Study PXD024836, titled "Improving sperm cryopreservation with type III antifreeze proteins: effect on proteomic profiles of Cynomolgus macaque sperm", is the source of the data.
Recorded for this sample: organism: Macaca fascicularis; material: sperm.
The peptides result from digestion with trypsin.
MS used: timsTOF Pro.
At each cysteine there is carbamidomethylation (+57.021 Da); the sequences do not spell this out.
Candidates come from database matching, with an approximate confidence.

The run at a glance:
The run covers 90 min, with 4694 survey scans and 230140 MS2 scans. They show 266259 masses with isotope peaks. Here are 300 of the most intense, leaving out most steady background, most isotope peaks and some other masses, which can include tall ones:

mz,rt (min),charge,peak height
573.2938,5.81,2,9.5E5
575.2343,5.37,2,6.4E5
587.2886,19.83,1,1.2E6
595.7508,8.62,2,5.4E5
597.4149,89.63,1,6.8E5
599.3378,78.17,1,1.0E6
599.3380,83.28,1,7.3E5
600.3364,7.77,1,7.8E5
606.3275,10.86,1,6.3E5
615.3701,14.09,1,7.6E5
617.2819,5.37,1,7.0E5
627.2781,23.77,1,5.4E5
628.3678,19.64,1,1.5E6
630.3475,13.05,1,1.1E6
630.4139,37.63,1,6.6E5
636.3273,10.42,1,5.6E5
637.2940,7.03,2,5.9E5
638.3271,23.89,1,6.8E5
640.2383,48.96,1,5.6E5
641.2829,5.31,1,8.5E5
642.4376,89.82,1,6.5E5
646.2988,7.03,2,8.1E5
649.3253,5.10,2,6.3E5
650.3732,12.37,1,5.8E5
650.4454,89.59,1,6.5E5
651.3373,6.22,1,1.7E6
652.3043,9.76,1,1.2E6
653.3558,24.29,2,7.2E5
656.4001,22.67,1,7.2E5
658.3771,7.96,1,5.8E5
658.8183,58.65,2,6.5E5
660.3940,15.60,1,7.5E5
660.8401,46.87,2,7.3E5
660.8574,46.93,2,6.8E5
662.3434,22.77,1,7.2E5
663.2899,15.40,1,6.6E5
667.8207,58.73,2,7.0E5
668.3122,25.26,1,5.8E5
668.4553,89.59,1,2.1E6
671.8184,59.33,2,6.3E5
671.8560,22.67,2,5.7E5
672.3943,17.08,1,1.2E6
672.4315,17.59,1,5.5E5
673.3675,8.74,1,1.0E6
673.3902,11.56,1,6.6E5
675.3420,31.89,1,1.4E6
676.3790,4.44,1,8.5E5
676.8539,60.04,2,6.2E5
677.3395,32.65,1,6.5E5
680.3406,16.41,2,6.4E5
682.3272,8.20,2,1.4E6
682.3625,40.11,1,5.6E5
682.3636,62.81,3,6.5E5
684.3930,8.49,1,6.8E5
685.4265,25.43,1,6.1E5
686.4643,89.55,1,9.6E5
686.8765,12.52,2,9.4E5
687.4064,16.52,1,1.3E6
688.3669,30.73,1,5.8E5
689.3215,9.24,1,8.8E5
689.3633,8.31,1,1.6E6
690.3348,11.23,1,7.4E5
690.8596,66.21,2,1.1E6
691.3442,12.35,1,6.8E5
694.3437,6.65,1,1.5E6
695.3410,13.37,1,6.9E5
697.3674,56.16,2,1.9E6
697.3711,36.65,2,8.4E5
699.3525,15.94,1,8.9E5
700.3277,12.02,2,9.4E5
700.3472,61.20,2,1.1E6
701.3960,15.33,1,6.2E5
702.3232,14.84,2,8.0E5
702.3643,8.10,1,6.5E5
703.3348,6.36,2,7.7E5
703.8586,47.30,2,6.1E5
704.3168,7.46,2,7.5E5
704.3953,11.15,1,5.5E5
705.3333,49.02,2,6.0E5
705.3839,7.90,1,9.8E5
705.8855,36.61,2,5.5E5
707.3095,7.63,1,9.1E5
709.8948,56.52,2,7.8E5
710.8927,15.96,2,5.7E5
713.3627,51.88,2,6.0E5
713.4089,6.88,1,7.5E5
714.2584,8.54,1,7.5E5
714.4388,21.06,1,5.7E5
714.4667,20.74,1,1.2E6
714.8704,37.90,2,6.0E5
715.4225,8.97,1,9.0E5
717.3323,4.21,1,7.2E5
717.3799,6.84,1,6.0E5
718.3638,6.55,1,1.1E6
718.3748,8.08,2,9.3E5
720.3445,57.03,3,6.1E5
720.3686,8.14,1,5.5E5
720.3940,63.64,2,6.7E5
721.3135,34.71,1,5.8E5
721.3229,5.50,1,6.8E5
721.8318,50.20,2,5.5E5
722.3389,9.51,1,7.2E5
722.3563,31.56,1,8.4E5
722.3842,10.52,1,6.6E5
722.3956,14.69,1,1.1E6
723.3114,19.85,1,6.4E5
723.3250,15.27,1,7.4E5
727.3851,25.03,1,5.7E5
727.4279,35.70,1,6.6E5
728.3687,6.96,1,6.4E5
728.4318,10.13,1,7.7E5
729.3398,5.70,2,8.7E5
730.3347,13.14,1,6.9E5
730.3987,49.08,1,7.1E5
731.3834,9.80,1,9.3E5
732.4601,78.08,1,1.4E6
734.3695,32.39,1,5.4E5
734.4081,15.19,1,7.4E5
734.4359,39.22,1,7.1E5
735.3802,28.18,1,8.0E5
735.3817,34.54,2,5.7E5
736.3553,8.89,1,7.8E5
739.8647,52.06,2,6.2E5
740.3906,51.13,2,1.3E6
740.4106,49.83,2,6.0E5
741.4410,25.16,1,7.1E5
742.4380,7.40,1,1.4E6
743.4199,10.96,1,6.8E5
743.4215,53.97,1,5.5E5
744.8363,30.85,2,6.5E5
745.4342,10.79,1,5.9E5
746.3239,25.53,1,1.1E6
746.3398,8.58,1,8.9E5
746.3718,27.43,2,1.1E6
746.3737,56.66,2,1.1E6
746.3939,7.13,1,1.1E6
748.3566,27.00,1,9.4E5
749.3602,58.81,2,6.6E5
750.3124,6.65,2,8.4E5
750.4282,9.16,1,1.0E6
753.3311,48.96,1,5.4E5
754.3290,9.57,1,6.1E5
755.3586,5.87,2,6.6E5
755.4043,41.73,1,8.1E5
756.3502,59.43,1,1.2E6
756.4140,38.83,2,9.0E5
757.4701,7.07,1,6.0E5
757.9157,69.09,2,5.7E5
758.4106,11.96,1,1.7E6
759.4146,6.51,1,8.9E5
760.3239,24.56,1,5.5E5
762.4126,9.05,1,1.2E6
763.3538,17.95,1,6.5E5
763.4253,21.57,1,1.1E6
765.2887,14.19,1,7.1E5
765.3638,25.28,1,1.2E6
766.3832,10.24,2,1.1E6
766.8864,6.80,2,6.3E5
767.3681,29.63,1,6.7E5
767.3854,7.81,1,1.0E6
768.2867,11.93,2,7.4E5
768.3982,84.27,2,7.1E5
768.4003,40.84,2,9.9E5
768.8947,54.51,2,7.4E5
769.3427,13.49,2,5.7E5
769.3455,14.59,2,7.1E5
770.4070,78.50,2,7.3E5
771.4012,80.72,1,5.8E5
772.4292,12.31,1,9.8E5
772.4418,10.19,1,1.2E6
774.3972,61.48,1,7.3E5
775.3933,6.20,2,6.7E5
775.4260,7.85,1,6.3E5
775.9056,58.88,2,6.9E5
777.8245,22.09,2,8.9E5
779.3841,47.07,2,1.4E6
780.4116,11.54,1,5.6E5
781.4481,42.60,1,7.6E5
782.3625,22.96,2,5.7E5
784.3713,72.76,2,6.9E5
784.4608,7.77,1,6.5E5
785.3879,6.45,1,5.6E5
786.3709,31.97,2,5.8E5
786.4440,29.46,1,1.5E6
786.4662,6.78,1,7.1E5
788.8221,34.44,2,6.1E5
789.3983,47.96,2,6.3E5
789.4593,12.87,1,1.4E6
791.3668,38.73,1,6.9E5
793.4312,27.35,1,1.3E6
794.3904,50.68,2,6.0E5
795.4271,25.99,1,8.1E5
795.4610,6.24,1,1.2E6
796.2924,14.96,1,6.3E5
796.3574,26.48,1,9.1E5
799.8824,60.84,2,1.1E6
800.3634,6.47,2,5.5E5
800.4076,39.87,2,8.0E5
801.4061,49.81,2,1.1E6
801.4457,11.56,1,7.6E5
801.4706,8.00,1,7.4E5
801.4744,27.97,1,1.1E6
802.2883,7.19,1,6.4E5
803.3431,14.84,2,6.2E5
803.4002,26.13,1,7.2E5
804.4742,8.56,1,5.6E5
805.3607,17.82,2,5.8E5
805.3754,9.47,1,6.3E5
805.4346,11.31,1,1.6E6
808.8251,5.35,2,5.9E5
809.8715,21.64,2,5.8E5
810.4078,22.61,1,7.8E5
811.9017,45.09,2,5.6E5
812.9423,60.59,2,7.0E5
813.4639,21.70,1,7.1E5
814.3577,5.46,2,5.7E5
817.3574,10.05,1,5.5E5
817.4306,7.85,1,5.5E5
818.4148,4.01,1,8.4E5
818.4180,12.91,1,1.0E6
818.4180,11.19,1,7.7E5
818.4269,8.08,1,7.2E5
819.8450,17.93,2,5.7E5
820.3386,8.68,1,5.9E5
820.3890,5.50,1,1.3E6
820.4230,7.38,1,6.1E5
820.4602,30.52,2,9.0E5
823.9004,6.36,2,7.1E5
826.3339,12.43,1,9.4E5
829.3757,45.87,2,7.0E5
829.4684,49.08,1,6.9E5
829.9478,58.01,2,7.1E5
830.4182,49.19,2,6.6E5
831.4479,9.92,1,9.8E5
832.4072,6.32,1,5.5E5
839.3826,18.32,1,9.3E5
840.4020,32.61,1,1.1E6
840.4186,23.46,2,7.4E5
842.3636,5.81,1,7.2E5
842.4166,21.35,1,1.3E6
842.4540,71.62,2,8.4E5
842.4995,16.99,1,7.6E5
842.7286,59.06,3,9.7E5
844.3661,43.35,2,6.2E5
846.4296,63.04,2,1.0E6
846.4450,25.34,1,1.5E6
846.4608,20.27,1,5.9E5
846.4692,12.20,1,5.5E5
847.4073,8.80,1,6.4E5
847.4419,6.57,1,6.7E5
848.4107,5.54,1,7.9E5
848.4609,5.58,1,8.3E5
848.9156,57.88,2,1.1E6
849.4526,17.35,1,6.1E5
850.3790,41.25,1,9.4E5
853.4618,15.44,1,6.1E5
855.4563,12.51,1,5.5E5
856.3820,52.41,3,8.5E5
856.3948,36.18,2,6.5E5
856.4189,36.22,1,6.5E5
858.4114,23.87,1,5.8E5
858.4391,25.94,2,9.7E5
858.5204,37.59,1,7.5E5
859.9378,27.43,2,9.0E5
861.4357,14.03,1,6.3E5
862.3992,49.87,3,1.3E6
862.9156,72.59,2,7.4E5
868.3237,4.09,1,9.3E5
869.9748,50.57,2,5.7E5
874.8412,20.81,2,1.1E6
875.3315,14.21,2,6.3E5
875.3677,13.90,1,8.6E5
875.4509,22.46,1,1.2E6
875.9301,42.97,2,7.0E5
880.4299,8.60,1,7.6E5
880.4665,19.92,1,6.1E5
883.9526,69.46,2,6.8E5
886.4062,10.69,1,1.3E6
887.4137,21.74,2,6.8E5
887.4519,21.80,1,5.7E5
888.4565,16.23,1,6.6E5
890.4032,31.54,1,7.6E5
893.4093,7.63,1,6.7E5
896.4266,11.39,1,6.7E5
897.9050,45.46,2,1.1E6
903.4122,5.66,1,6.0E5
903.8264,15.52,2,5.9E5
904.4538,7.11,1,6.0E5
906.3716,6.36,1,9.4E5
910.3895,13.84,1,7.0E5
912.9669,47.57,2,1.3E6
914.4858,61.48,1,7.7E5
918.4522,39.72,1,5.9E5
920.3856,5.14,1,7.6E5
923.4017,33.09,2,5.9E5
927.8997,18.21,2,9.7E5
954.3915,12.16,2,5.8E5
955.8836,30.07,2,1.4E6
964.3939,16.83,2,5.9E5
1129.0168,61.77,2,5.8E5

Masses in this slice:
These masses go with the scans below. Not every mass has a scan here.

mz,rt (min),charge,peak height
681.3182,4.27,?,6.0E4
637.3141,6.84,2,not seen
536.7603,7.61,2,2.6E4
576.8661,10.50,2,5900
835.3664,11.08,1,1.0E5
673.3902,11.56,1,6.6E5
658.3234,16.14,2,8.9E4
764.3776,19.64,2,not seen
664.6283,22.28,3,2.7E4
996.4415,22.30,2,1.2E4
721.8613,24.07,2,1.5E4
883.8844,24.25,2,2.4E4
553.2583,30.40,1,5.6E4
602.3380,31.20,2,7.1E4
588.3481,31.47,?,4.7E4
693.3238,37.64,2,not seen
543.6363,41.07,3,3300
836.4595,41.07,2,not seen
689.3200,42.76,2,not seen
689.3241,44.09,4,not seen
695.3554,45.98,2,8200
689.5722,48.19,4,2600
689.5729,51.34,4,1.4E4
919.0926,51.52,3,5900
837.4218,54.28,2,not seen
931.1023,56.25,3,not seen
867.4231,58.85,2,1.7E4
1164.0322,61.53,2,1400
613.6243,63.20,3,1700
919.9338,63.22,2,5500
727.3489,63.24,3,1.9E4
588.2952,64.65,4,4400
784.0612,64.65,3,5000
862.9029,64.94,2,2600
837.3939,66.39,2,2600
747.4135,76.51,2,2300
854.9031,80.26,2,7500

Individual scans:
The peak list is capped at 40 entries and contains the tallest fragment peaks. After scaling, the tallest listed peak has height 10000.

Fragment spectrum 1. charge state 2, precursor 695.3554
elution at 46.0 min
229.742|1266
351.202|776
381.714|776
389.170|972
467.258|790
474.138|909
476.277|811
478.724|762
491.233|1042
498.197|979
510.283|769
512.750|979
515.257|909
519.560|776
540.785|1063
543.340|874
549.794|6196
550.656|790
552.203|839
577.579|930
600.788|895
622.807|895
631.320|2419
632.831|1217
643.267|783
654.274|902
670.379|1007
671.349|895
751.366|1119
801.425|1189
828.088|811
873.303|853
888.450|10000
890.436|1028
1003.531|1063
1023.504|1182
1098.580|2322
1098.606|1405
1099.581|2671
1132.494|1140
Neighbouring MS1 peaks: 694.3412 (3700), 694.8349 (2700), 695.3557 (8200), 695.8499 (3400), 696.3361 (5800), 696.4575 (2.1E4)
Best candidate: GAYPLSMEPIGVR
Reliability: probable, 90%
Fragment matches: b4 at 389.170; y10-18(2+) at 540.785; y10(2+) at 549.794; y11-17(2+) at 622.807; y11(2+) at 631.320; y6 at 670.379; y7 at 801.425; y8 at 888.450; y10 at 1098.580; y10 isotope at 1099.581

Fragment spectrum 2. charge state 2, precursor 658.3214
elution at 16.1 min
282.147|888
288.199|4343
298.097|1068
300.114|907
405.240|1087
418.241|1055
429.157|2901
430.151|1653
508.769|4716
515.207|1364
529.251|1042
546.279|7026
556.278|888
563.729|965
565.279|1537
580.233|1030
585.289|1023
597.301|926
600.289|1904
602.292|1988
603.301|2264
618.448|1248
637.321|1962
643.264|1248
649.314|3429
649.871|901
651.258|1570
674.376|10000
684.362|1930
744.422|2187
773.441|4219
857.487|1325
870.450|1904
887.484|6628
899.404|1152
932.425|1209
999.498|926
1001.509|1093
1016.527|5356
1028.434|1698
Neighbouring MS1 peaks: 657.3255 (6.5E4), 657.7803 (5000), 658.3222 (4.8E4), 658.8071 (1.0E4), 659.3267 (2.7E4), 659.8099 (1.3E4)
Best candidate: [Acetyl]-AGEENVKEELR
Reliability: confident, 99%
Fragment matches: y2 at 288.199; b3 at 300.114; b4 at 429.157; internal-GEEN at 430.151; y8(2+) at 508.769; y4-17 at 529.251; y4 at 546.279; precursor-18(2+) at 649.314; y5 at 674.376; y6 at 773.441; y7-17 at 870.450; y7 at 887.484; b8 at 899.404; y8-17 at 999.498; y8 at 1016.527; b9 at 1028.434

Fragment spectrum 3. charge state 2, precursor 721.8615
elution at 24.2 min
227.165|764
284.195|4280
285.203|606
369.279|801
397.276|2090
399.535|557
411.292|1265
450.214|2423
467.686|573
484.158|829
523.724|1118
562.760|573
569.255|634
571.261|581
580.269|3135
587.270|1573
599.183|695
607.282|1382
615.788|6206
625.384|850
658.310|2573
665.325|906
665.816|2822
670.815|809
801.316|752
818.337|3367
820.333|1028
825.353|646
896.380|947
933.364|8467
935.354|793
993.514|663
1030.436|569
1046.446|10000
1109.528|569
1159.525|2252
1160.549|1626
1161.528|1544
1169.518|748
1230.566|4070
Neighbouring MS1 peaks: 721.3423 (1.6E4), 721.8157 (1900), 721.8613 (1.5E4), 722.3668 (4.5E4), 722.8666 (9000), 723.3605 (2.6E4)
Best candidate: LVALLDCAHDSTK
Reliability: confident, 99%
Fragment matches: b3 at 284.195; b4 at 397.276; y4 at 450.214; internal-DCAH at 484.158; y9(2+) at 523.724; y5-18 at 569.255; y10-18(2+) at 571.261; y10(2+) at 580.269; y5 at 587.270; y11-17(2+) at 607.282; y11(2+) at 615.788; b6 at 625.384; y6 at 658.310; y12(2+) at 665.325; y7-17 at 801.316; y7 at 818.337; y8 at 933.364; b9 at 993.514; y9 at 1046.446; y10 at 1159.525; y11 at 1230.566

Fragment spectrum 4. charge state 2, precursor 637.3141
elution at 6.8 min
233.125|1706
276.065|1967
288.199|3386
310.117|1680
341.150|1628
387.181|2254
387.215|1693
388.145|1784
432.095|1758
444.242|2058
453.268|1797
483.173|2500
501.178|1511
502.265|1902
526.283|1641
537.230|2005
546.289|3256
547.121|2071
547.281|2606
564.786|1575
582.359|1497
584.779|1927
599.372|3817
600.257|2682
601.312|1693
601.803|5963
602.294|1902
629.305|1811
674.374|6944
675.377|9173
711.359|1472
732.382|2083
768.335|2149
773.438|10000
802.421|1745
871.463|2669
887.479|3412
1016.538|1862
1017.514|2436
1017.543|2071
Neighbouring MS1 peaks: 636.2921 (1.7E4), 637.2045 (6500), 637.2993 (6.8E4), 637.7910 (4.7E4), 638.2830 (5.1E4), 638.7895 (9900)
Relative to scan 2, the neutral mass is about 42.01 Da lighter. Shared peaks include scan 2's y2, y4, y5, y6, y7 and y8.
Best candidate: AGEENVKEELR
Reliability: confident, 99%
Fragment matches: y2 at 288.199; internal-KEE at 387.181; y7(2+) at 444.242; b5-18 at 483.173; b5 at 501.178; y4 at 546.289; y9-17(2+) at 564.786; b6 at 600.257; y10(2+) at 601.803; y5 at 674.374; y6 at 773.438; y7 at 887.479; y8 at 1016.538; y8 isotope at 1017.543

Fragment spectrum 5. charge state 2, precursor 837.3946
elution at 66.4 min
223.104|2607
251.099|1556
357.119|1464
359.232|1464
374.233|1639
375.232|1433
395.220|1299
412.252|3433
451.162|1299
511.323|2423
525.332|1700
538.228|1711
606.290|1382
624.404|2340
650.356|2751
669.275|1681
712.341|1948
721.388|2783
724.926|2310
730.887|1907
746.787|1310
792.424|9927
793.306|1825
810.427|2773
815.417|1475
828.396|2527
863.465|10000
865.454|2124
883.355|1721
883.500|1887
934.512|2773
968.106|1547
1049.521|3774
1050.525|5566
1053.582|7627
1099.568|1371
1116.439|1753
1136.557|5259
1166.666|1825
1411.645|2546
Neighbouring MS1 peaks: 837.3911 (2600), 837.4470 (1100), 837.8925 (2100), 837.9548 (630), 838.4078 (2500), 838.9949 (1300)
Best candidate: SYTWSDAAAAFAGLSR
Reliability: confident, 99%
Fragment matches: a2 at 223.104; b2 at 251.099; y3 at 375.232; b4 at 538.228; y6 at 650.356; y14(2+) at 712.341; y7 at 721.388; y8 at 792.424; b7-18 at 793.306; precursor-18(2+) at 828.396; y9 at 863.465; y10 at 934.512; y11 at 1049.521; y12 at 1136.557

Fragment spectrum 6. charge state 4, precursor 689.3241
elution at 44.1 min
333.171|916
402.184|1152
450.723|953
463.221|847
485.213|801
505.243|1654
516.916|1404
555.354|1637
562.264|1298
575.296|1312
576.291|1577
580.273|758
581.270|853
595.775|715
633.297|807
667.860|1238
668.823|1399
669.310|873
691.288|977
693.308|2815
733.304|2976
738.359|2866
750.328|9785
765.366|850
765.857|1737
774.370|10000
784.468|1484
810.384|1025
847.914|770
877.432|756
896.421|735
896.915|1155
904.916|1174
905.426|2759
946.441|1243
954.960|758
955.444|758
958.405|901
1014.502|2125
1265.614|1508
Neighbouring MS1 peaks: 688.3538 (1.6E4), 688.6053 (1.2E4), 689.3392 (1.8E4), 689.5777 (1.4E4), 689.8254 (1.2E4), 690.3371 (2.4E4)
Best candidate: NGPVHGMGPVGGFPNAGGHYIYLEADK
Reliability: confident, 99%
Fragment matches: y3 at 333.171; b5 at 505.243; b6 at 562.264; y5 at 575.296; y9(2+) at 576.291; b13-17(2+) at 595.775; y11(2+) at 633.297; y12(2+) at 668.823; b7 at 693.308; b8-17 at 733.304; y6 at 738.359; b8 at 750.328; b17-17(2+) at 765.366; y14-17(2+) at 765.857; y14(2+) at 774.370; y15(2+) at 847.914; y17-17(2+) at 896.421; y17-17(2+) isotope at 896.915; y17(2+) at 904.916; b10 at 946.441; y8 at 1014.502; y11 at 1265.614

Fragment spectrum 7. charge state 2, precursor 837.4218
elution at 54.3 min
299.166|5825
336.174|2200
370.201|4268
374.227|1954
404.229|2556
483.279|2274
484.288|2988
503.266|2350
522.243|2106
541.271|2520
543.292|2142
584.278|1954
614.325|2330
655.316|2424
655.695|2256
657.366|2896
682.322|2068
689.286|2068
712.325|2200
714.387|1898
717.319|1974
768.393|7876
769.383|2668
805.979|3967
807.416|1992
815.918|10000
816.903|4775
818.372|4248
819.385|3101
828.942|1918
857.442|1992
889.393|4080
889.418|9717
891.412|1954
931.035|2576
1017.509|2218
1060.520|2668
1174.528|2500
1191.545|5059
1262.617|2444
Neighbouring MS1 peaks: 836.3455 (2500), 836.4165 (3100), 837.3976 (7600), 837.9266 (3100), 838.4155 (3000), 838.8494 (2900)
Best candidate: IANAIMK[Carbamyl]AADEVAEGK
Reliability: possible, 40%
Fragment matches: b3 at 299.166; b4 at 370.201; b5 at 483.279; y5 at 503.266; y10-17(2+) at 522.243; b6 at 614.325; b7-17 at 768.393; y8 at 818.372; y9 at 889.418; y10 at 1060.520; y11-17 at 1174.528; y11 at 1191.545

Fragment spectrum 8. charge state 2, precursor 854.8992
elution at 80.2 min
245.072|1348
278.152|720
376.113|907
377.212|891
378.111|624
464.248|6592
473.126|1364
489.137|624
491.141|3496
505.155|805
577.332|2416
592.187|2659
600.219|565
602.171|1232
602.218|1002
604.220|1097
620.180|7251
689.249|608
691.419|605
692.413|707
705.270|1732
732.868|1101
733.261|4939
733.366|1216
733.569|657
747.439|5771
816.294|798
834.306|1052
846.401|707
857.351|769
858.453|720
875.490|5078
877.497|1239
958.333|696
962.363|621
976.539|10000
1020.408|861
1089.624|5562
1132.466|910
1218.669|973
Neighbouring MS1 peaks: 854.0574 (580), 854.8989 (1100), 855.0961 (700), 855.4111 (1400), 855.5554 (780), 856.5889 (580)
Best candidate: DEMDEITQGLISVMK
Reliability: confident, 99%
Fragment matches: b2 at 245.072; y2 at 278.152; b3 at 376.113; y3 at 377.212; y4 at 464.248; b4-18 at 473.126; b4 at 491.141; internal-EMDE at 505.155; y5 at 577.332; a5 at 592.187; b5-18 at 602.171; b5 at 620.180; a6 at 705.270; y13(2+) at 732.868; b6 at 733.261; y13(2+) isotope at 733.366; y7 at 747.439; b7-18 at 816.294; b7 at 834.306; precursor-17(2+) at 846.401; y8-17 at 858.453; y8 at 875.490; b8 at 962.363; y9 at 976.539; y10 at 1089.624; b10 at 1132.466; y11 at 1218.669

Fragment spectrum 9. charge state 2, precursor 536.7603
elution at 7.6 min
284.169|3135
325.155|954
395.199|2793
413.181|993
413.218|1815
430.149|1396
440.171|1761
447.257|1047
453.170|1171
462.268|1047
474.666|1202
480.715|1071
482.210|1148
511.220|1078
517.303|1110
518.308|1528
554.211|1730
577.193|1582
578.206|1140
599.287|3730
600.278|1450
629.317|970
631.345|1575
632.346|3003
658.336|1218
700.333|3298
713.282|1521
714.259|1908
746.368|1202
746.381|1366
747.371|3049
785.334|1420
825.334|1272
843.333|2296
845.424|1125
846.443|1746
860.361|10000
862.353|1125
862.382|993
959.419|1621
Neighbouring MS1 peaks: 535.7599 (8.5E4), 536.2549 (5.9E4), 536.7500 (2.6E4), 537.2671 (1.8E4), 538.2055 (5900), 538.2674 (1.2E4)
Best candidate: LVCTWEHK
Reliability: confident, 99%
Fragment matches: y2 at 284.169; y3-18 at 395.199; y4 at 599.287; y5 at 700.333; y6-17 at 843.333; y6 at 860.361

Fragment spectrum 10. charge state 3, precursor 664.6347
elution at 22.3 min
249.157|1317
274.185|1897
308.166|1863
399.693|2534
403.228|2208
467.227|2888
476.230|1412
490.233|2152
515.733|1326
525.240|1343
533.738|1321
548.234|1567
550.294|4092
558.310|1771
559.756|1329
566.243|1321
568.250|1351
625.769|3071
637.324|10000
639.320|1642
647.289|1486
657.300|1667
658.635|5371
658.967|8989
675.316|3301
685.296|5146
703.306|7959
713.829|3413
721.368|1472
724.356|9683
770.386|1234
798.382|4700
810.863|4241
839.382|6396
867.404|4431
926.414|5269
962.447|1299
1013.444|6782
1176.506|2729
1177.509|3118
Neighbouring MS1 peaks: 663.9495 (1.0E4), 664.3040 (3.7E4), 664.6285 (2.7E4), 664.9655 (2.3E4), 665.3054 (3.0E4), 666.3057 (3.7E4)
Best candidate: EELGHHIYSSDSSFEVR
Reliability: confident, 99%
Fragment matches: y2 at 274.185; b7-18(2+) at 399.693; y3 at 403.228; b8(2+) at 490.233; y4 at 550.294; b11-18(2+) at 625.769; y5 at 637.324; precursor-18(3+) at 658.635; precursor-17(3+) at 658.967; a6 at 675.316; b6-18 at 685.296; b6 at 703.306; y12(2+) at 713.829; y6 at 724.356; b7-18 at 798.382; y14(2+) at 810.863; y7 at 839.382; y15(2+) at 867.404; y8 at 926.414; y9 at 1013.444; y10 at 1176.506; y10 isotope at 1177.509

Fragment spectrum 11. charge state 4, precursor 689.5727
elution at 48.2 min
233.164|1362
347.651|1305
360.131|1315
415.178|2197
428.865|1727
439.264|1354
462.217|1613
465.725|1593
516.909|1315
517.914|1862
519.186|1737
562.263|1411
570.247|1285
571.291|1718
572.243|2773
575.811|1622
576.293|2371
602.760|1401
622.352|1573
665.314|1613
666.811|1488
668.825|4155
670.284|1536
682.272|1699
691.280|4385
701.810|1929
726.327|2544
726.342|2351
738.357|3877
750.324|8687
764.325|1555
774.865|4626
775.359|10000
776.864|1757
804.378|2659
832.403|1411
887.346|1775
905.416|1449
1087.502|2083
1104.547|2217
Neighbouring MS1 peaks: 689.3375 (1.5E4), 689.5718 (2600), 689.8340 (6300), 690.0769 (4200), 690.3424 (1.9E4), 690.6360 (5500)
Relative to scan 6, the neutral mass is about 0.99 Da heavier. Shared peaks include scan 6's b6, b8, y6, y9(2+) and y12(2+). Moved by the same mass, divided by the ion's charge: that scan's y14(2+) to 774.865, y17(2+) to 905.416.
Best candidate: NGPVHGMGPVGGFPN[Deamidated]AGGHYIYLEADK
Reliability: probable, 90%
Fragment matches: y4 at 462.217; y14(3+) at 516.909; b6 at 562.263; y9(2+) at 576.293; y12(2+) at 668.825; b15-17(2+) at 701.810; y13(2+) at 726.342; y6 at 738.357; b8 at 750.324; y14(2+) at 774.865; y17(2+) at 905.416

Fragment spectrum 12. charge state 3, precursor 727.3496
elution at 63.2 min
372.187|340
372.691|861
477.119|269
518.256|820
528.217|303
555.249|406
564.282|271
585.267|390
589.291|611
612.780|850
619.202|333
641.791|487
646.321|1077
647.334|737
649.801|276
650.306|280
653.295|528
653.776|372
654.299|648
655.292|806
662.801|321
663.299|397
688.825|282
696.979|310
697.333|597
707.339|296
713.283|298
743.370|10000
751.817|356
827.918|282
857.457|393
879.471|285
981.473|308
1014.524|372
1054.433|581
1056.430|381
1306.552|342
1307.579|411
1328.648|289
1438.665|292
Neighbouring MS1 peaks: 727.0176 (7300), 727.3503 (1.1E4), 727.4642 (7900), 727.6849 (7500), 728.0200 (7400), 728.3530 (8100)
Best candidate: TVGNIEELAAECKSAGYPGTL
Reliability: unlikely, 25%
Fragment matches: b4 at 372.187; y10-18(2+) at 518.256; y6-18 at 589.291; y13-17(2+) at 654.299; y13(2+) at 662.801; y13(2+) isotope at 663.299; b7 at 743.370; b10-17 at 981.473; y13-17 at 1307.579

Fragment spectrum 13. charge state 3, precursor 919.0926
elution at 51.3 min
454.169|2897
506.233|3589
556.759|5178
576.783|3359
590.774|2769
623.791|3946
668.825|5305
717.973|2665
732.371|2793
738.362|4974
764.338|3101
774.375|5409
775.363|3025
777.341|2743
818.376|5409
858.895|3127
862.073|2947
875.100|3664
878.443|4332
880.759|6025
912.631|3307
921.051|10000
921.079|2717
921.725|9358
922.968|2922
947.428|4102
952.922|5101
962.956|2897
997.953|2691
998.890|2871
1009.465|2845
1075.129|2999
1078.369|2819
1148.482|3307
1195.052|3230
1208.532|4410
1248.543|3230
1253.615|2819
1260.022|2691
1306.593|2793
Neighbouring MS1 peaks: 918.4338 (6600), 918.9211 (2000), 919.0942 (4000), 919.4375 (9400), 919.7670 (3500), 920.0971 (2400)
Against scan 6, the neutral mass is about 0.99 Da heavier. Recurring here: scan 6's y6, y12(2+) and y14(2+). Shifted by that mass: that scan's b5 to 506.233, b10 to 947.428.
Best candidate: N[Deamidated]GPVHGMGPVGGFPNAGGHYIYLEADK
Reliability: possible, 55%
Fragment matches: b5 at 506.233; y12(2+) at 668.825; y6 at 738.362; y14(2+) at 774.375; y26(3+) at 880.759; b10 at 947.428; b20(2+) at 952.922; b21(2+) at 1009.465; b13 at 1208.532

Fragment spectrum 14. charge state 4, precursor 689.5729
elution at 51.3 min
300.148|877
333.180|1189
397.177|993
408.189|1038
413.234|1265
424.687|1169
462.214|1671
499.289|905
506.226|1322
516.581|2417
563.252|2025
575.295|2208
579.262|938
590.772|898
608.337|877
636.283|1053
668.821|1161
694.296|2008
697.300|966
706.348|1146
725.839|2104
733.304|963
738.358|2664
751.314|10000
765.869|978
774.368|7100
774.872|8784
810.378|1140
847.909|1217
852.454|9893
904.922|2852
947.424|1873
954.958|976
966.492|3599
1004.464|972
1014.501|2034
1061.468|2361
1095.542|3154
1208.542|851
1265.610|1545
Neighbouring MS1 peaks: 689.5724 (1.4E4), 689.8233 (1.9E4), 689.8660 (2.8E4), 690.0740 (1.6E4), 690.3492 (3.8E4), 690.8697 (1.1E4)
Same precursor as scan 11, but 3 min later. A modification may sit on another residue here, which would move the fragments between the two sites. Shared peaks include that scan's y4, y6 and y12(2+).
Best candidate: N[Deamidated]GPVHGMGPVGGFPNAGGHYIYLEADK
Reliability: probable, 95%
Fragment matches: y3 at 333.180; internal-PNAGG at 397.177; b9(2+) at 424.687; y4 at 462.214; b5 at 506.226; y14(3+) at 516.581; b6 at 563.252; y5 at 575.295; internal-PVHGMG at 579.262; y12(2+) at 668.821; b7 at 694.296; y13(2+) at 725.839; b8-18 at 733.304; y6 at 738.358; b8 at 751.314; y14-17(2+) at 765.869; b17(2+) at 774.368; b17(2+) isotope at 774.872; y15(2+) at 847.909; y17(2+) at 904.922; b10 at 947.424; b11 at 1004.464; y8 at 1014.501; b12 at 1061.468; b13 at 1208.542; y11 at 1265.610

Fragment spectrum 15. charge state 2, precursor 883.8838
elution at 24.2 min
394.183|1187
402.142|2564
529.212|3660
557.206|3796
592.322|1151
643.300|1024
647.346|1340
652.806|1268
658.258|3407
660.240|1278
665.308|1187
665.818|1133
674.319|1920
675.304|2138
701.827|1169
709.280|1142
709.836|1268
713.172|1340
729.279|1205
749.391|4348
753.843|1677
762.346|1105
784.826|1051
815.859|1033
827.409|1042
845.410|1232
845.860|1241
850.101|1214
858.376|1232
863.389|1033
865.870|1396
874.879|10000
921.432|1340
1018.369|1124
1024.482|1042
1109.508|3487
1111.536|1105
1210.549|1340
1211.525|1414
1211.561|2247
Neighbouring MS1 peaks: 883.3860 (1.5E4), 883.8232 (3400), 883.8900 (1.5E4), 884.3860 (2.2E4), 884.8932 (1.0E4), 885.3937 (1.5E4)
Best candidate: CTSAHTSTGDGTAMITR
Reliability: probable, 90%
Fragment matches: b4-18 at 402.142; b11-18(2+) at 529.212; b5 at 557.206; b6 at 658.258; y13-18(2+) at 665.308; y13-17(2+) at 665.818; y13(2+) at 674.319; y14(2+) at 709.836; y7 at 749.391; precursor-18(2+) at 874.879; y9 at 921.432; b10 at 1018.369; y11 at 1109.508; y12 at 1210.549

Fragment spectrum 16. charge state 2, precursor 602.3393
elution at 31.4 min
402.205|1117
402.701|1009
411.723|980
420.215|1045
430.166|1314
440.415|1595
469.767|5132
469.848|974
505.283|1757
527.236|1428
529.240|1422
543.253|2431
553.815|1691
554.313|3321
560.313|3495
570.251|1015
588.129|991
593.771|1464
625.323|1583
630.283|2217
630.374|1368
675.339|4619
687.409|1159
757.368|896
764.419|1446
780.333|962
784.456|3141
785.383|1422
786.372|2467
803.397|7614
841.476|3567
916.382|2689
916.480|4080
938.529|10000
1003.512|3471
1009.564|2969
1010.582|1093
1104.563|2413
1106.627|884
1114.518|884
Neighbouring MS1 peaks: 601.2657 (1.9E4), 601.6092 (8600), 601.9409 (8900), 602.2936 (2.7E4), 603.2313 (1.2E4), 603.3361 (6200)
Best candidate: PPAPGPGQLTLR
Reliability: confident, 99%
Fragment matches: b5-18 at 402.205; b5 at 420.215; y9(2+) at 469.767; y10(2+) at 505.283; y11(2+) at 553.815; y6 at 687.409; y7 at 784.456; y8 at 841.476; b10 at 916.480; y9 at 938.529; y10 at 1009.564; y11 at 1106.627

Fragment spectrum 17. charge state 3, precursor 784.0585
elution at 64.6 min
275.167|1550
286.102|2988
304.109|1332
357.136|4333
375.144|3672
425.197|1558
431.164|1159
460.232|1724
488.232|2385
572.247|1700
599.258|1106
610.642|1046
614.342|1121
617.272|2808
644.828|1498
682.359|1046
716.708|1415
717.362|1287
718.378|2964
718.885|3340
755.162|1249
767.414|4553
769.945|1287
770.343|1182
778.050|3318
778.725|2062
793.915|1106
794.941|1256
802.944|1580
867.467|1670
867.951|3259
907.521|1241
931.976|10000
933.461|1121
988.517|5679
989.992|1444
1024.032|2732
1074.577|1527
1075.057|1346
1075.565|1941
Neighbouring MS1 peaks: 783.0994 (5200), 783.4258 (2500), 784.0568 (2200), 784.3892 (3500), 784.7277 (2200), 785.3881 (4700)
Best candidate: SDTALEEAVAEVLDHRPIEQK
Reliability: confident, 99%
Fragment matches: y2 at 275.167; b3-18 at 286.102; b3 at 304.109; b4-18 at 357.136; b4 at 375.144; a5 at 460.232; b5 at 488.232; b6-18 at 599.258; y5 at 614.342; b6 at 617.272; y11(2+) at 682.359; y19(3+) at 716.708; y13(2+) at 767.414; precursor-18(3+) at 778.050; y14-18(2+) at 793.915; y14(2+) at 802.944; y15(2+) at 867.467; y7 at 907.521; y16(2+) at 931.976; y17(2+) at 988.517; y18(2+) at 1024.032; y19(2+) at 1074.577

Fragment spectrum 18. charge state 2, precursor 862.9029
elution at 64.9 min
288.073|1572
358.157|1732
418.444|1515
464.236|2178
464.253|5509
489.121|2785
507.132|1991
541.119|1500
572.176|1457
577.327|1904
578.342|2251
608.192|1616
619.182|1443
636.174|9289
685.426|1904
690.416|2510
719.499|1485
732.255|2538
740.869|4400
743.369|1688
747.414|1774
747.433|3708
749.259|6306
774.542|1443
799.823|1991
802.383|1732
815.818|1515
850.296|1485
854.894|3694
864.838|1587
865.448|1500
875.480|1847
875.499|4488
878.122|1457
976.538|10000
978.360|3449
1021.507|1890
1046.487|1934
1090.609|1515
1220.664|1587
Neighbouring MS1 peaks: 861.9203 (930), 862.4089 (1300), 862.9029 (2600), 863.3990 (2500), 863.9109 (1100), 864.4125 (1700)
Against scan 8, the neutral mass is about 16.01 Da heavier. Recurring here: scan 8's y4, y5, y7, y8 and y9. Moved by the same mass, divided by the ion's charge: scan 8's b5 to 636.174, b6 to 749.259, b7 to 850.296, b8 to 978.360, y13(2+) to 740.869.
Best candidate: DEM[Oxidation]DEITQGLISVMK
Reliability: confident, 99%
Fragment matches: internal-DEI at 358.157; y4 at 464.253; b4-18 at 489.121; b4 at 507.132; b5-64 at 572.176; y5 at 577.327; b5 at 636.174; y6 at 690.416; y13(2+) at 740.869; y7 at 747.433; b6 at 749.259; b7 at 850.296; y8 at 875.499; y9 at 976.538; b8 at 978.360

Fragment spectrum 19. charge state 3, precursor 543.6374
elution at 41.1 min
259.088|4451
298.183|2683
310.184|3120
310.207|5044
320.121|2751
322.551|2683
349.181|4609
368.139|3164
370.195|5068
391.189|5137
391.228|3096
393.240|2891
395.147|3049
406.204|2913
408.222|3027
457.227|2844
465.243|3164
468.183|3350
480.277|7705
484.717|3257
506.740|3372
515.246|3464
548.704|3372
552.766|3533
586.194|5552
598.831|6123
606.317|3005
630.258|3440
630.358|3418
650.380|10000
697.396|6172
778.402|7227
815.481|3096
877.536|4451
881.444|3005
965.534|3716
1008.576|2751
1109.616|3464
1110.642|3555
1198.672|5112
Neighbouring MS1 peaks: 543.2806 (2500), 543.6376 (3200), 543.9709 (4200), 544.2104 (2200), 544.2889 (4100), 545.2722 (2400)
Best candidate: VHPVSTMVKGLYGIK
Reliability: probable, 90%
Fragment matches: y4 at 480.277; y11(2+) at 598.831; y6 at 650.380; y8 at 877.536; y9 at 1008.576; y10 at 1109.616

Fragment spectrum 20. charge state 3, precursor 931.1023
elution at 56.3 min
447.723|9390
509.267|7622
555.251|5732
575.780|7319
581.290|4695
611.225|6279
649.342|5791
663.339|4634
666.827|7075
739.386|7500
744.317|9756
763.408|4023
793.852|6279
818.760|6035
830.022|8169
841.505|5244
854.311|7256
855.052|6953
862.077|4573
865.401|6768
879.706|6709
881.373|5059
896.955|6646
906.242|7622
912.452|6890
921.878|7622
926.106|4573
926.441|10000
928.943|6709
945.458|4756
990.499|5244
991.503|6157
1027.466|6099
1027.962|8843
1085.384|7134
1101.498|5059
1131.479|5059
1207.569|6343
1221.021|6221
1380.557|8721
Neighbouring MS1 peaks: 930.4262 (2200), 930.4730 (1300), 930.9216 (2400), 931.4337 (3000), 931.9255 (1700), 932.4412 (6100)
Best candidate: HTGPGILSMANAGPNTNGSQFFICTAK
Reliability: possible, 40%
Fragment matches: b9(2+) at 447.723; b12(2+) at 575.780; y6 at 739.386; b8 at 763.408; b13 at 1207.569

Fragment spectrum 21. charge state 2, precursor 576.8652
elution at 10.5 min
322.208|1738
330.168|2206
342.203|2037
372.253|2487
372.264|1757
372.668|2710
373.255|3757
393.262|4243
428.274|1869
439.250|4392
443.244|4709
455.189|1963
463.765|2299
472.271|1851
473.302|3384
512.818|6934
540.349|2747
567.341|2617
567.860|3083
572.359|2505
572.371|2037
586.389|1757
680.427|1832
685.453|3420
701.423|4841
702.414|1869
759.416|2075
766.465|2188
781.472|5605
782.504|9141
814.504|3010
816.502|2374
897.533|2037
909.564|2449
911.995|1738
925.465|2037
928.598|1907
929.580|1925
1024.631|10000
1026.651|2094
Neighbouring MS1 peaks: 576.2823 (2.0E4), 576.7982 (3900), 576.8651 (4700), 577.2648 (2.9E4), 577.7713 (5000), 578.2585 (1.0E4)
Best candidate: KPILDITKPK
Reliability: likely, 65%
Competing matches: KPIIDITKPK - unlikely, 35%
Fragment matches (top candidate): b3-17 at 322.208; y6-18(2+) at 342.203; y3 at 372.264; internal-PILD at 439.250; internal-LDIT at 443.244; y4 at 473.302; y9(2+) at 512.818; b5 at 567.341; precursor-18(2+) at 567.860; y5 at 586.389; b6 at 680.427; y6 at 701.423; b7 at 781.472; y7 at 814.504; b8 at 909.564; y9 at 1024.631

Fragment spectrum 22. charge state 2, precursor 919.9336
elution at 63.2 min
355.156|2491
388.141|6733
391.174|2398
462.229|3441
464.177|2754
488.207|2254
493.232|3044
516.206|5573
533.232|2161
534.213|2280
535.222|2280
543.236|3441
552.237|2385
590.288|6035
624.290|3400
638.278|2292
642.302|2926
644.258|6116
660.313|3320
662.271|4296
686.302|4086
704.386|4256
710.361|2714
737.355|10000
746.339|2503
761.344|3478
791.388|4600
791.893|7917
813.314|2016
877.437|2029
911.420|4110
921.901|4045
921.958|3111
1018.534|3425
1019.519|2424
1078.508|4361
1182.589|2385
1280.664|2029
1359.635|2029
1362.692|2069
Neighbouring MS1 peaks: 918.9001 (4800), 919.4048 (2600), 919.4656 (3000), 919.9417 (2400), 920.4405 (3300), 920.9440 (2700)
Best candidate: EEFGAQVNNLFQWEK
Reliability: probable, 90%
Fragment matches: y3 at 462.229; b5-18 at 516.206; b5 at 534.213; y4 at 590.288; b6-18 at 644.258; b6 at 662.271; y5 at 737.355; b7 at 761.344; precursor-17(2+) at 911.420

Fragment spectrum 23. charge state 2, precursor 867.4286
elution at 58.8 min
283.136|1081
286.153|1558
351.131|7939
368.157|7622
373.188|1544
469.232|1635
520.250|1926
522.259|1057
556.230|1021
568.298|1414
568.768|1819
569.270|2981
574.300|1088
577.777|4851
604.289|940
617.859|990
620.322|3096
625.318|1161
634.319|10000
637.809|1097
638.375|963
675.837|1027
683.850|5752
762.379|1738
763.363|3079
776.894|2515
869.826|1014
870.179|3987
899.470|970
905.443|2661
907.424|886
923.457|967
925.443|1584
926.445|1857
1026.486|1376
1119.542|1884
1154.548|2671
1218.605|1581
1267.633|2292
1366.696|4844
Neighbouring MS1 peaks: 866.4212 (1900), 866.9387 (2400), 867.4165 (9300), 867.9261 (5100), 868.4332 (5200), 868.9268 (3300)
Best candidate: SPNAVVGHYTQLVWY
Reliability: confident, 99%
Fragment matches: internal-PNA at 283.136; internal-VW at 286.153; y2 at 368.157; b8-17(2+) at 373.188; b5 at 469.232; b6 at 568.298; b11-18(2+) at 568.768; b11-17(2+) at 569.270; b11(2+) at 577.777; b12-18(2+) at 625.318; b12(2+) at 634.319; b13(2+) at 683.850; b8 at 762.379; b14(2+) at 776.894; b9-18 at 907.424; b9 at 925.443; b9 isotope at 926.445; b10 at 1026.486; b11 at 1154.548; b12 at 1267.633; b13 at 1366.696

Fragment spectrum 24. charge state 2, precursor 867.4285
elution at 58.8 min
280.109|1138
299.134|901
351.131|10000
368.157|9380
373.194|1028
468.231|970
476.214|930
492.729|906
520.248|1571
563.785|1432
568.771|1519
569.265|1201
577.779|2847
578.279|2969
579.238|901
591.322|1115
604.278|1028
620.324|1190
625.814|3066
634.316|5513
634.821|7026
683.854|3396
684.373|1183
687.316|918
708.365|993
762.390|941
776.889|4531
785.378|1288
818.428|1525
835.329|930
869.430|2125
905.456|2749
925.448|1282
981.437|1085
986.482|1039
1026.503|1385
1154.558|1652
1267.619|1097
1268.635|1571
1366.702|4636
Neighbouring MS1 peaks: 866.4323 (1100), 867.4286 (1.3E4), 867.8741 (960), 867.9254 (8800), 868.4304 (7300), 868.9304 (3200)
The same precursor as scan 23 and at about the same time. The peaks in common include scan 23's b11, b11(2+), b12, b12(2+), b13, b13(2+), b14(2+) and y2.
Best candidate: SPNAVVGHYTQLVWY
Reliability: confident, 99%
Fragment matches: b3 at 299.134; y2 at 368.157; b11-18(2+) at 568.771; b11-17(2+) at 569.265; b11(2+) at 577.779; b11(2+) isotope at 578.279; b12-17(2+) at 625.814; b12(2+) at 634.316; b12(2+) isotope at 634.821; b13(2+) at 683.854; y5 at 708.365; b8 at 762.390; b14(2+) at 776.889; b9 at 925.448; b10 at 1026.503; b11 at 1154.558; b12 at 1267.619; b13 at 1366.702

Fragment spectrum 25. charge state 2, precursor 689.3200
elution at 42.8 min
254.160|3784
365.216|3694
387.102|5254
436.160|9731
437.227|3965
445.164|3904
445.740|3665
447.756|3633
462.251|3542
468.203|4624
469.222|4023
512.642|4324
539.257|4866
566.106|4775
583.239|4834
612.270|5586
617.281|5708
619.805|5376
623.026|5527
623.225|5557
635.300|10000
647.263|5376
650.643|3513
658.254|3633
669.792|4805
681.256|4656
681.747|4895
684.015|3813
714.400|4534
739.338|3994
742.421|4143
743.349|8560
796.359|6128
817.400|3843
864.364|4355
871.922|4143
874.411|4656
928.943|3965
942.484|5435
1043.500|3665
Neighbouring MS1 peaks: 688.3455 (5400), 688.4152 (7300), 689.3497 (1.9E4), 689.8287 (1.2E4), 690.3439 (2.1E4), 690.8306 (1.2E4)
Best candidate: unidentified

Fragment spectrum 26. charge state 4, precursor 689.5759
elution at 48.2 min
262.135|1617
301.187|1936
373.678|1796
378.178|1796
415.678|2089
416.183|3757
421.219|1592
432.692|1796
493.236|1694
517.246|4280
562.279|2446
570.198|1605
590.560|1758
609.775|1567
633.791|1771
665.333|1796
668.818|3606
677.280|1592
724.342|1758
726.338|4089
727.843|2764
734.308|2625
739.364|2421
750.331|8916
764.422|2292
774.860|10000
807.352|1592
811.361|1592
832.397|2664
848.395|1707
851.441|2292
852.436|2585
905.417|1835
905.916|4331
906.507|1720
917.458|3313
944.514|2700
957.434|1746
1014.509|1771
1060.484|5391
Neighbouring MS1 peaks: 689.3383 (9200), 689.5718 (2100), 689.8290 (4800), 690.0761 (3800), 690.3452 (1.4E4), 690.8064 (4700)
Same precursor as scan 11 and at about the same time. The peaks in common include scan 11's b8, y12(2+), y13(2+), y14(2+) and y17(2+).
Best candidate: NGPVHGMGPVGGFPN[Deamidated]AGGHYIYLEADK
Reliability: probable, 85%
Fragment matches: y2 at 262.135; b9-17(2+) at 415.678; b11-18(2+) at 493.236; b6 at 562.279; y12(2+) at 668.818; y13(2+) at 726.338; b8 at 750.331; y14(2+) at 774.860; y15(2+) at 848.395; y7 at 851.441; y17(2+) at 905.417; y8 at 1014.509; b12 at 1060.484

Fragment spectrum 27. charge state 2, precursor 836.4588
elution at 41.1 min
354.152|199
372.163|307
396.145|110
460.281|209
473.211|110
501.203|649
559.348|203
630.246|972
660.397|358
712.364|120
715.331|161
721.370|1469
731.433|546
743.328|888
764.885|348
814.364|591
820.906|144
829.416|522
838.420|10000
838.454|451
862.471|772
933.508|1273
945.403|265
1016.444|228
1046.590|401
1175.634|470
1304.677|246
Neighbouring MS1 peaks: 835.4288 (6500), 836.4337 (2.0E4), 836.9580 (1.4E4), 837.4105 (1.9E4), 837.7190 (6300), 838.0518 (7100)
Best candidate: VHPVSTMVKGLYGIK[Carbamyl]
Reliability: unlikely, 35%
Fragment matches: no ion series assigned

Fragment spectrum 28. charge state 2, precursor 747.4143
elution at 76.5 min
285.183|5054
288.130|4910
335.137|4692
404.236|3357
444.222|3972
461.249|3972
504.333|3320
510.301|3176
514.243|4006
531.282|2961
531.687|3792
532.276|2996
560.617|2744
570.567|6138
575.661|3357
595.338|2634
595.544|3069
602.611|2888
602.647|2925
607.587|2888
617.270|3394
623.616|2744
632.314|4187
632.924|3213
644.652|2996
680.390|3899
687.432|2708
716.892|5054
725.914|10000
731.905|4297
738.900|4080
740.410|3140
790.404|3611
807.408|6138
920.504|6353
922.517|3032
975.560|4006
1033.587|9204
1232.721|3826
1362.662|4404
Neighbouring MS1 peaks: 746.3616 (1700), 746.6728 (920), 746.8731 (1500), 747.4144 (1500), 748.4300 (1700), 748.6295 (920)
Best candidate: FAAK[Carbamyl]LIEGVLDFK
Reliability: possible, 40%
Fragment matches: b4-17 at 444.222; b4 at 461.249; b6 at 687.432; precursor-17(2+) at 738.900; y7-17 at 790.404; y8 at 920.504; y9 at 1033.587

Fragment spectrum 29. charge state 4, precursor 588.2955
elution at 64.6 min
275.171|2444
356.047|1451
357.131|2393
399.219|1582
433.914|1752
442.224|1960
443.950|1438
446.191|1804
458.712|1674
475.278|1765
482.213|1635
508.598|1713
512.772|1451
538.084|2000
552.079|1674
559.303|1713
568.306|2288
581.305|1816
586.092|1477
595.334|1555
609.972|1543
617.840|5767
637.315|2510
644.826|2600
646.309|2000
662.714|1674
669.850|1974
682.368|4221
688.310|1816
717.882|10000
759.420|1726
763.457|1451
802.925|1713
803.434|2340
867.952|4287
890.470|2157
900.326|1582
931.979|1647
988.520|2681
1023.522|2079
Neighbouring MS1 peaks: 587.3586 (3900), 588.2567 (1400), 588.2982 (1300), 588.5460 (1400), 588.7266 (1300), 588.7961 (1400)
The same neutral mass as scan 17, at another charge and at about the same time. Shared peaks include that scan's y2, y11(2+), y14(2+), y16(2+) and y17(2+).
Best candidate: SDTALEEAVAEVLDHRPIEQK
Reliability: probable, 90%
Fragment matches: y2 at 275.171; b4-18 at 357.131; internal-VAEV at 399.219; y9-18(2+) at 559.303; y9(2+) at 568.306; y10(2+) at 617.840; y11(2+) at 682.368; y12(2+) at 717.882; y14(2+) at 802.925; y14(2+) isotope at 803.434; y7-17 at 890.470; y16(2+) at 931.979; y17(2+) at 988.520

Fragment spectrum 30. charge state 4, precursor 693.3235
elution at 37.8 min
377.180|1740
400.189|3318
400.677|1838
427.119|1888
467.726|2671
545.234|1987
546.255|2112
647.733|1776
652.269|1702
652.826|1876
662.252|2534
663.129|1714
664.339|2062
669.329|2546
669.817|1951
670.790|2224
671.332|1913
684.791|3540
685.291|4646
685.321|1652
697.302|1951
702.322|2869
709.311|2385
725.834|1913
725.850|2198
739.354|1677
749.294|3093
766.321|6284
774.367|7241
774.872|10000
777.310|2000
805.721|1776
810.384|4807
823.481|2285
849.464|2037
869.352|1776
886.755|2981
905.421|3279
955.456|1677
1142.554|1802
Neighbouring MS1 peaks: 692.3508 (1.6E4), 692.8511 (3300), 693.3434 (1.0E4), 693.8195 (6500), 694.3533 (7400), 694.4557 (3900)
Against scan 6, this peptide measures about 16.00 Da heavier. Recurring here: scan 6's y14(2+). Shifted by that mass: scan 6's b7 to 709.311, b8 to 766.321.
Best candidate: NGPVHGM[Oxidation]GPVGGFPNAGGHYIYLEADK
Reliability: possible, 60%
Fragment matches: b7 at 709.311; y13(2+) at 725.850; b8-17 at 749.294; b8 at 766.321; y14(2+) at 774.367; y14(2+) isotope at 774.872; b18(2+) at 810.384

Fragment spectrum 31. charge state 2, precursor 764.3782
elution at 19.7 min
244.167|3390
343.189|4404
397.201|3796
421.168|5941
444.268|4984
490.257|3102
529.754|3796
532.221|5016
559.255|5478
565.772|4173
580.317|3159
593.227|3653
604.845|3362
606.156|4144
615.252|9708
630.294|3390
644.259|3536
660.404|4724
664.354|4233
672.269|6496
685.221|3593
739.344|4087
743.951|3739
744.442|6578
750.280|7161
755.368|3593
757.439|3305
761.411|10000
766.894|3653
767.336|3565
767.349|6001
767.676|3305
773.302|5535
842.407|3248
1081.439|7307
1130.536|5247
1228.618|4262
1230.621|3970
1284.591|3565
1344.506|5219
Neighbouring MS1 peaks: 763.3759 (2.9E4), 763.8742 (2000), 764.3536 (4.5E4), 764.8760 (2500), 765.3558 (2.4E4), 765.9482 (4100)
Best candidate: AVEVACHPGYSLPK
Reliability: likely, 65%
Fragment matches: y2 at 244.167; y9(2+) at 529.754; b6 at 630.294; y6 at 664.354; precursor-18(2+) at 755.368; y7 at 761.411; b7 at 767.349; y11 at 1228.618; b12 at 1284.591

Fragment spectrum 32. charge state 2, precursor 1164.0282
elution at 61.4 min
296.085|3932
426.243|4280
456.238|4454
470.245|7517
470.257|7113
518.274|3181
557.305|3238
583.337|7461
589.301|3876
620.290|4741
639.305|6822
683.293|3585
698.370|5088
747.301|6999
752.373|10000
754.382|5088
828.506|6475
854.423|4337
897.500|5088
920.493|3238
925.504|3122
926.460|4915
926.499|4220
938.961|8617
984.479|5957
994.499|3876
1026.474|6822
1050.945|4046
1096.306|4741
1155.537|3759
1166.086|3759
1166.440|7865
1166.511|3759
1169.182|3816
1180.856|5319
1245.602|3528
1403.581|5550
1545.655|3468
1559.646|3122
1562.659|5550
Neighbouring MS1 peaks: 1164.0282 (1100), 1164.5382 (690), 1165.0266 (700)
Best candidate: ILNEIDAGVCEEMTYAEIEK
Reliability: probable, 90%
Fragment matches: b4 at 470.257; y4 at 518.274; b5 at 583.337; b6 at 698.370; y6 at 752.373; a9 at 897.500; b9 at 925.504; y8 at 984.479; y18(2+) at 1050.945; precursor-17(2+) at 1155.537

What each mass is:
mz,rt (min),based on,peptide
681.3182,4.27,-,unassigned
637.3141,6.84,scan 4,AGEENVKEELR
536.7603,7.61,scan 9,LVCTWEHK
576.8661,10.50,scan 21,KPILDITKPK (I or L uncertain)
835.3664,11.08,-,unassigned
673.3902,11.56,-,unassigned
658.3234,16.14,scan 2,[Acetyl]-AGEENVKEELR
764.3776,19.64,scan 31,AVEVACHPGYSLPK (uncertain)
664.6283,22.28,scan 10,EELGHHIYSSDSSFEVR
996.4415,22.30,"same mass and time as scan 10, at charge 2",EELGHHIYSSDSSFEVR
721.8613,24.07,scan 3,LVALLDCAHDSTK
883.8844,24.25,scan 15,CTSAHTSTGDGTAMITR
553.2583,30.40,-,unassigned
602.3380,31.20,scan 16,PPAPGPGQLTLR
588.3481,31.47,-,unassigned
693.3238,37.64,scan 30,NGPVHGM[Oxidation]GPVGGFPNAGGHYIYLEADK (uncertain)
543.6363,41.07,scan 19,VHPVSTMVKGLYGIK
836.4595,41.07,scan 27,VHPVSTMVKGLYGIK[Carbamyl] (only a guess)
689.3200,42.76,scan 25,unassigned
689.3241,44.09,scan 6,NGPVHGMGPVGGFPNAGGHYIYLEADK
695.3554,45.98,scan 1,GAYPLSMEPIGVR
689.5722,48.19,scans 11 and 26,NGPVHGMGPVGGFPN[Deamidated]AGGHYIYLEADK
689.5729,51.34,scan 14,N[Deamidated]GPVHGMGPVGGFPNAGGHYIYLEADK
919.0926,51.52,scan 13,N[Deamidated]GPVHGMGPVGGFPNAGGHYIYLEADK (uncertain)
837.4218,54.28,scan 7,IANAIMK[Carbamyl]AADEVAEGK (only a guess)
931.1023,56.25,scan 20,HTGPGILSMANAGPNTNGSQFFICTAK (only a guess)
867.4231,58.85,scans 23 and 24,SPNAVVGHYTQLVWY
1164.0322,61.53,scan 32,ILNEIDAGVCEEMTYAEIEK
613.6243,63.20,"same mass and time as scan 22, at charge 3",EEFGAQVNNLFQWEK
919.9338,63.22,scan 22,EEFGAQVNNLFQWEK
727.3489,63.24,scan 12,TVGNIEELAAECKSAGYPGTL (only a guess)
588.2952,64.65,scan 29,SDTALEEAVAEVLDHRPIEQK
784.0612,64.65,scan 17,SDTALEEAVAEVLDHRPIEQK
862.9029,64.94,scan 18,DEM[Oxidation]DEITQGLISVMK
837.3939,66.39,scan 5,SYTWSDAAAAFAGLSR
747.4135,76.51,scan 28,FAAK[Carbamyl]LIEGVLDFK (only a guess)
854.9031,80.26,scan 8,DEMDEITQGLISVMK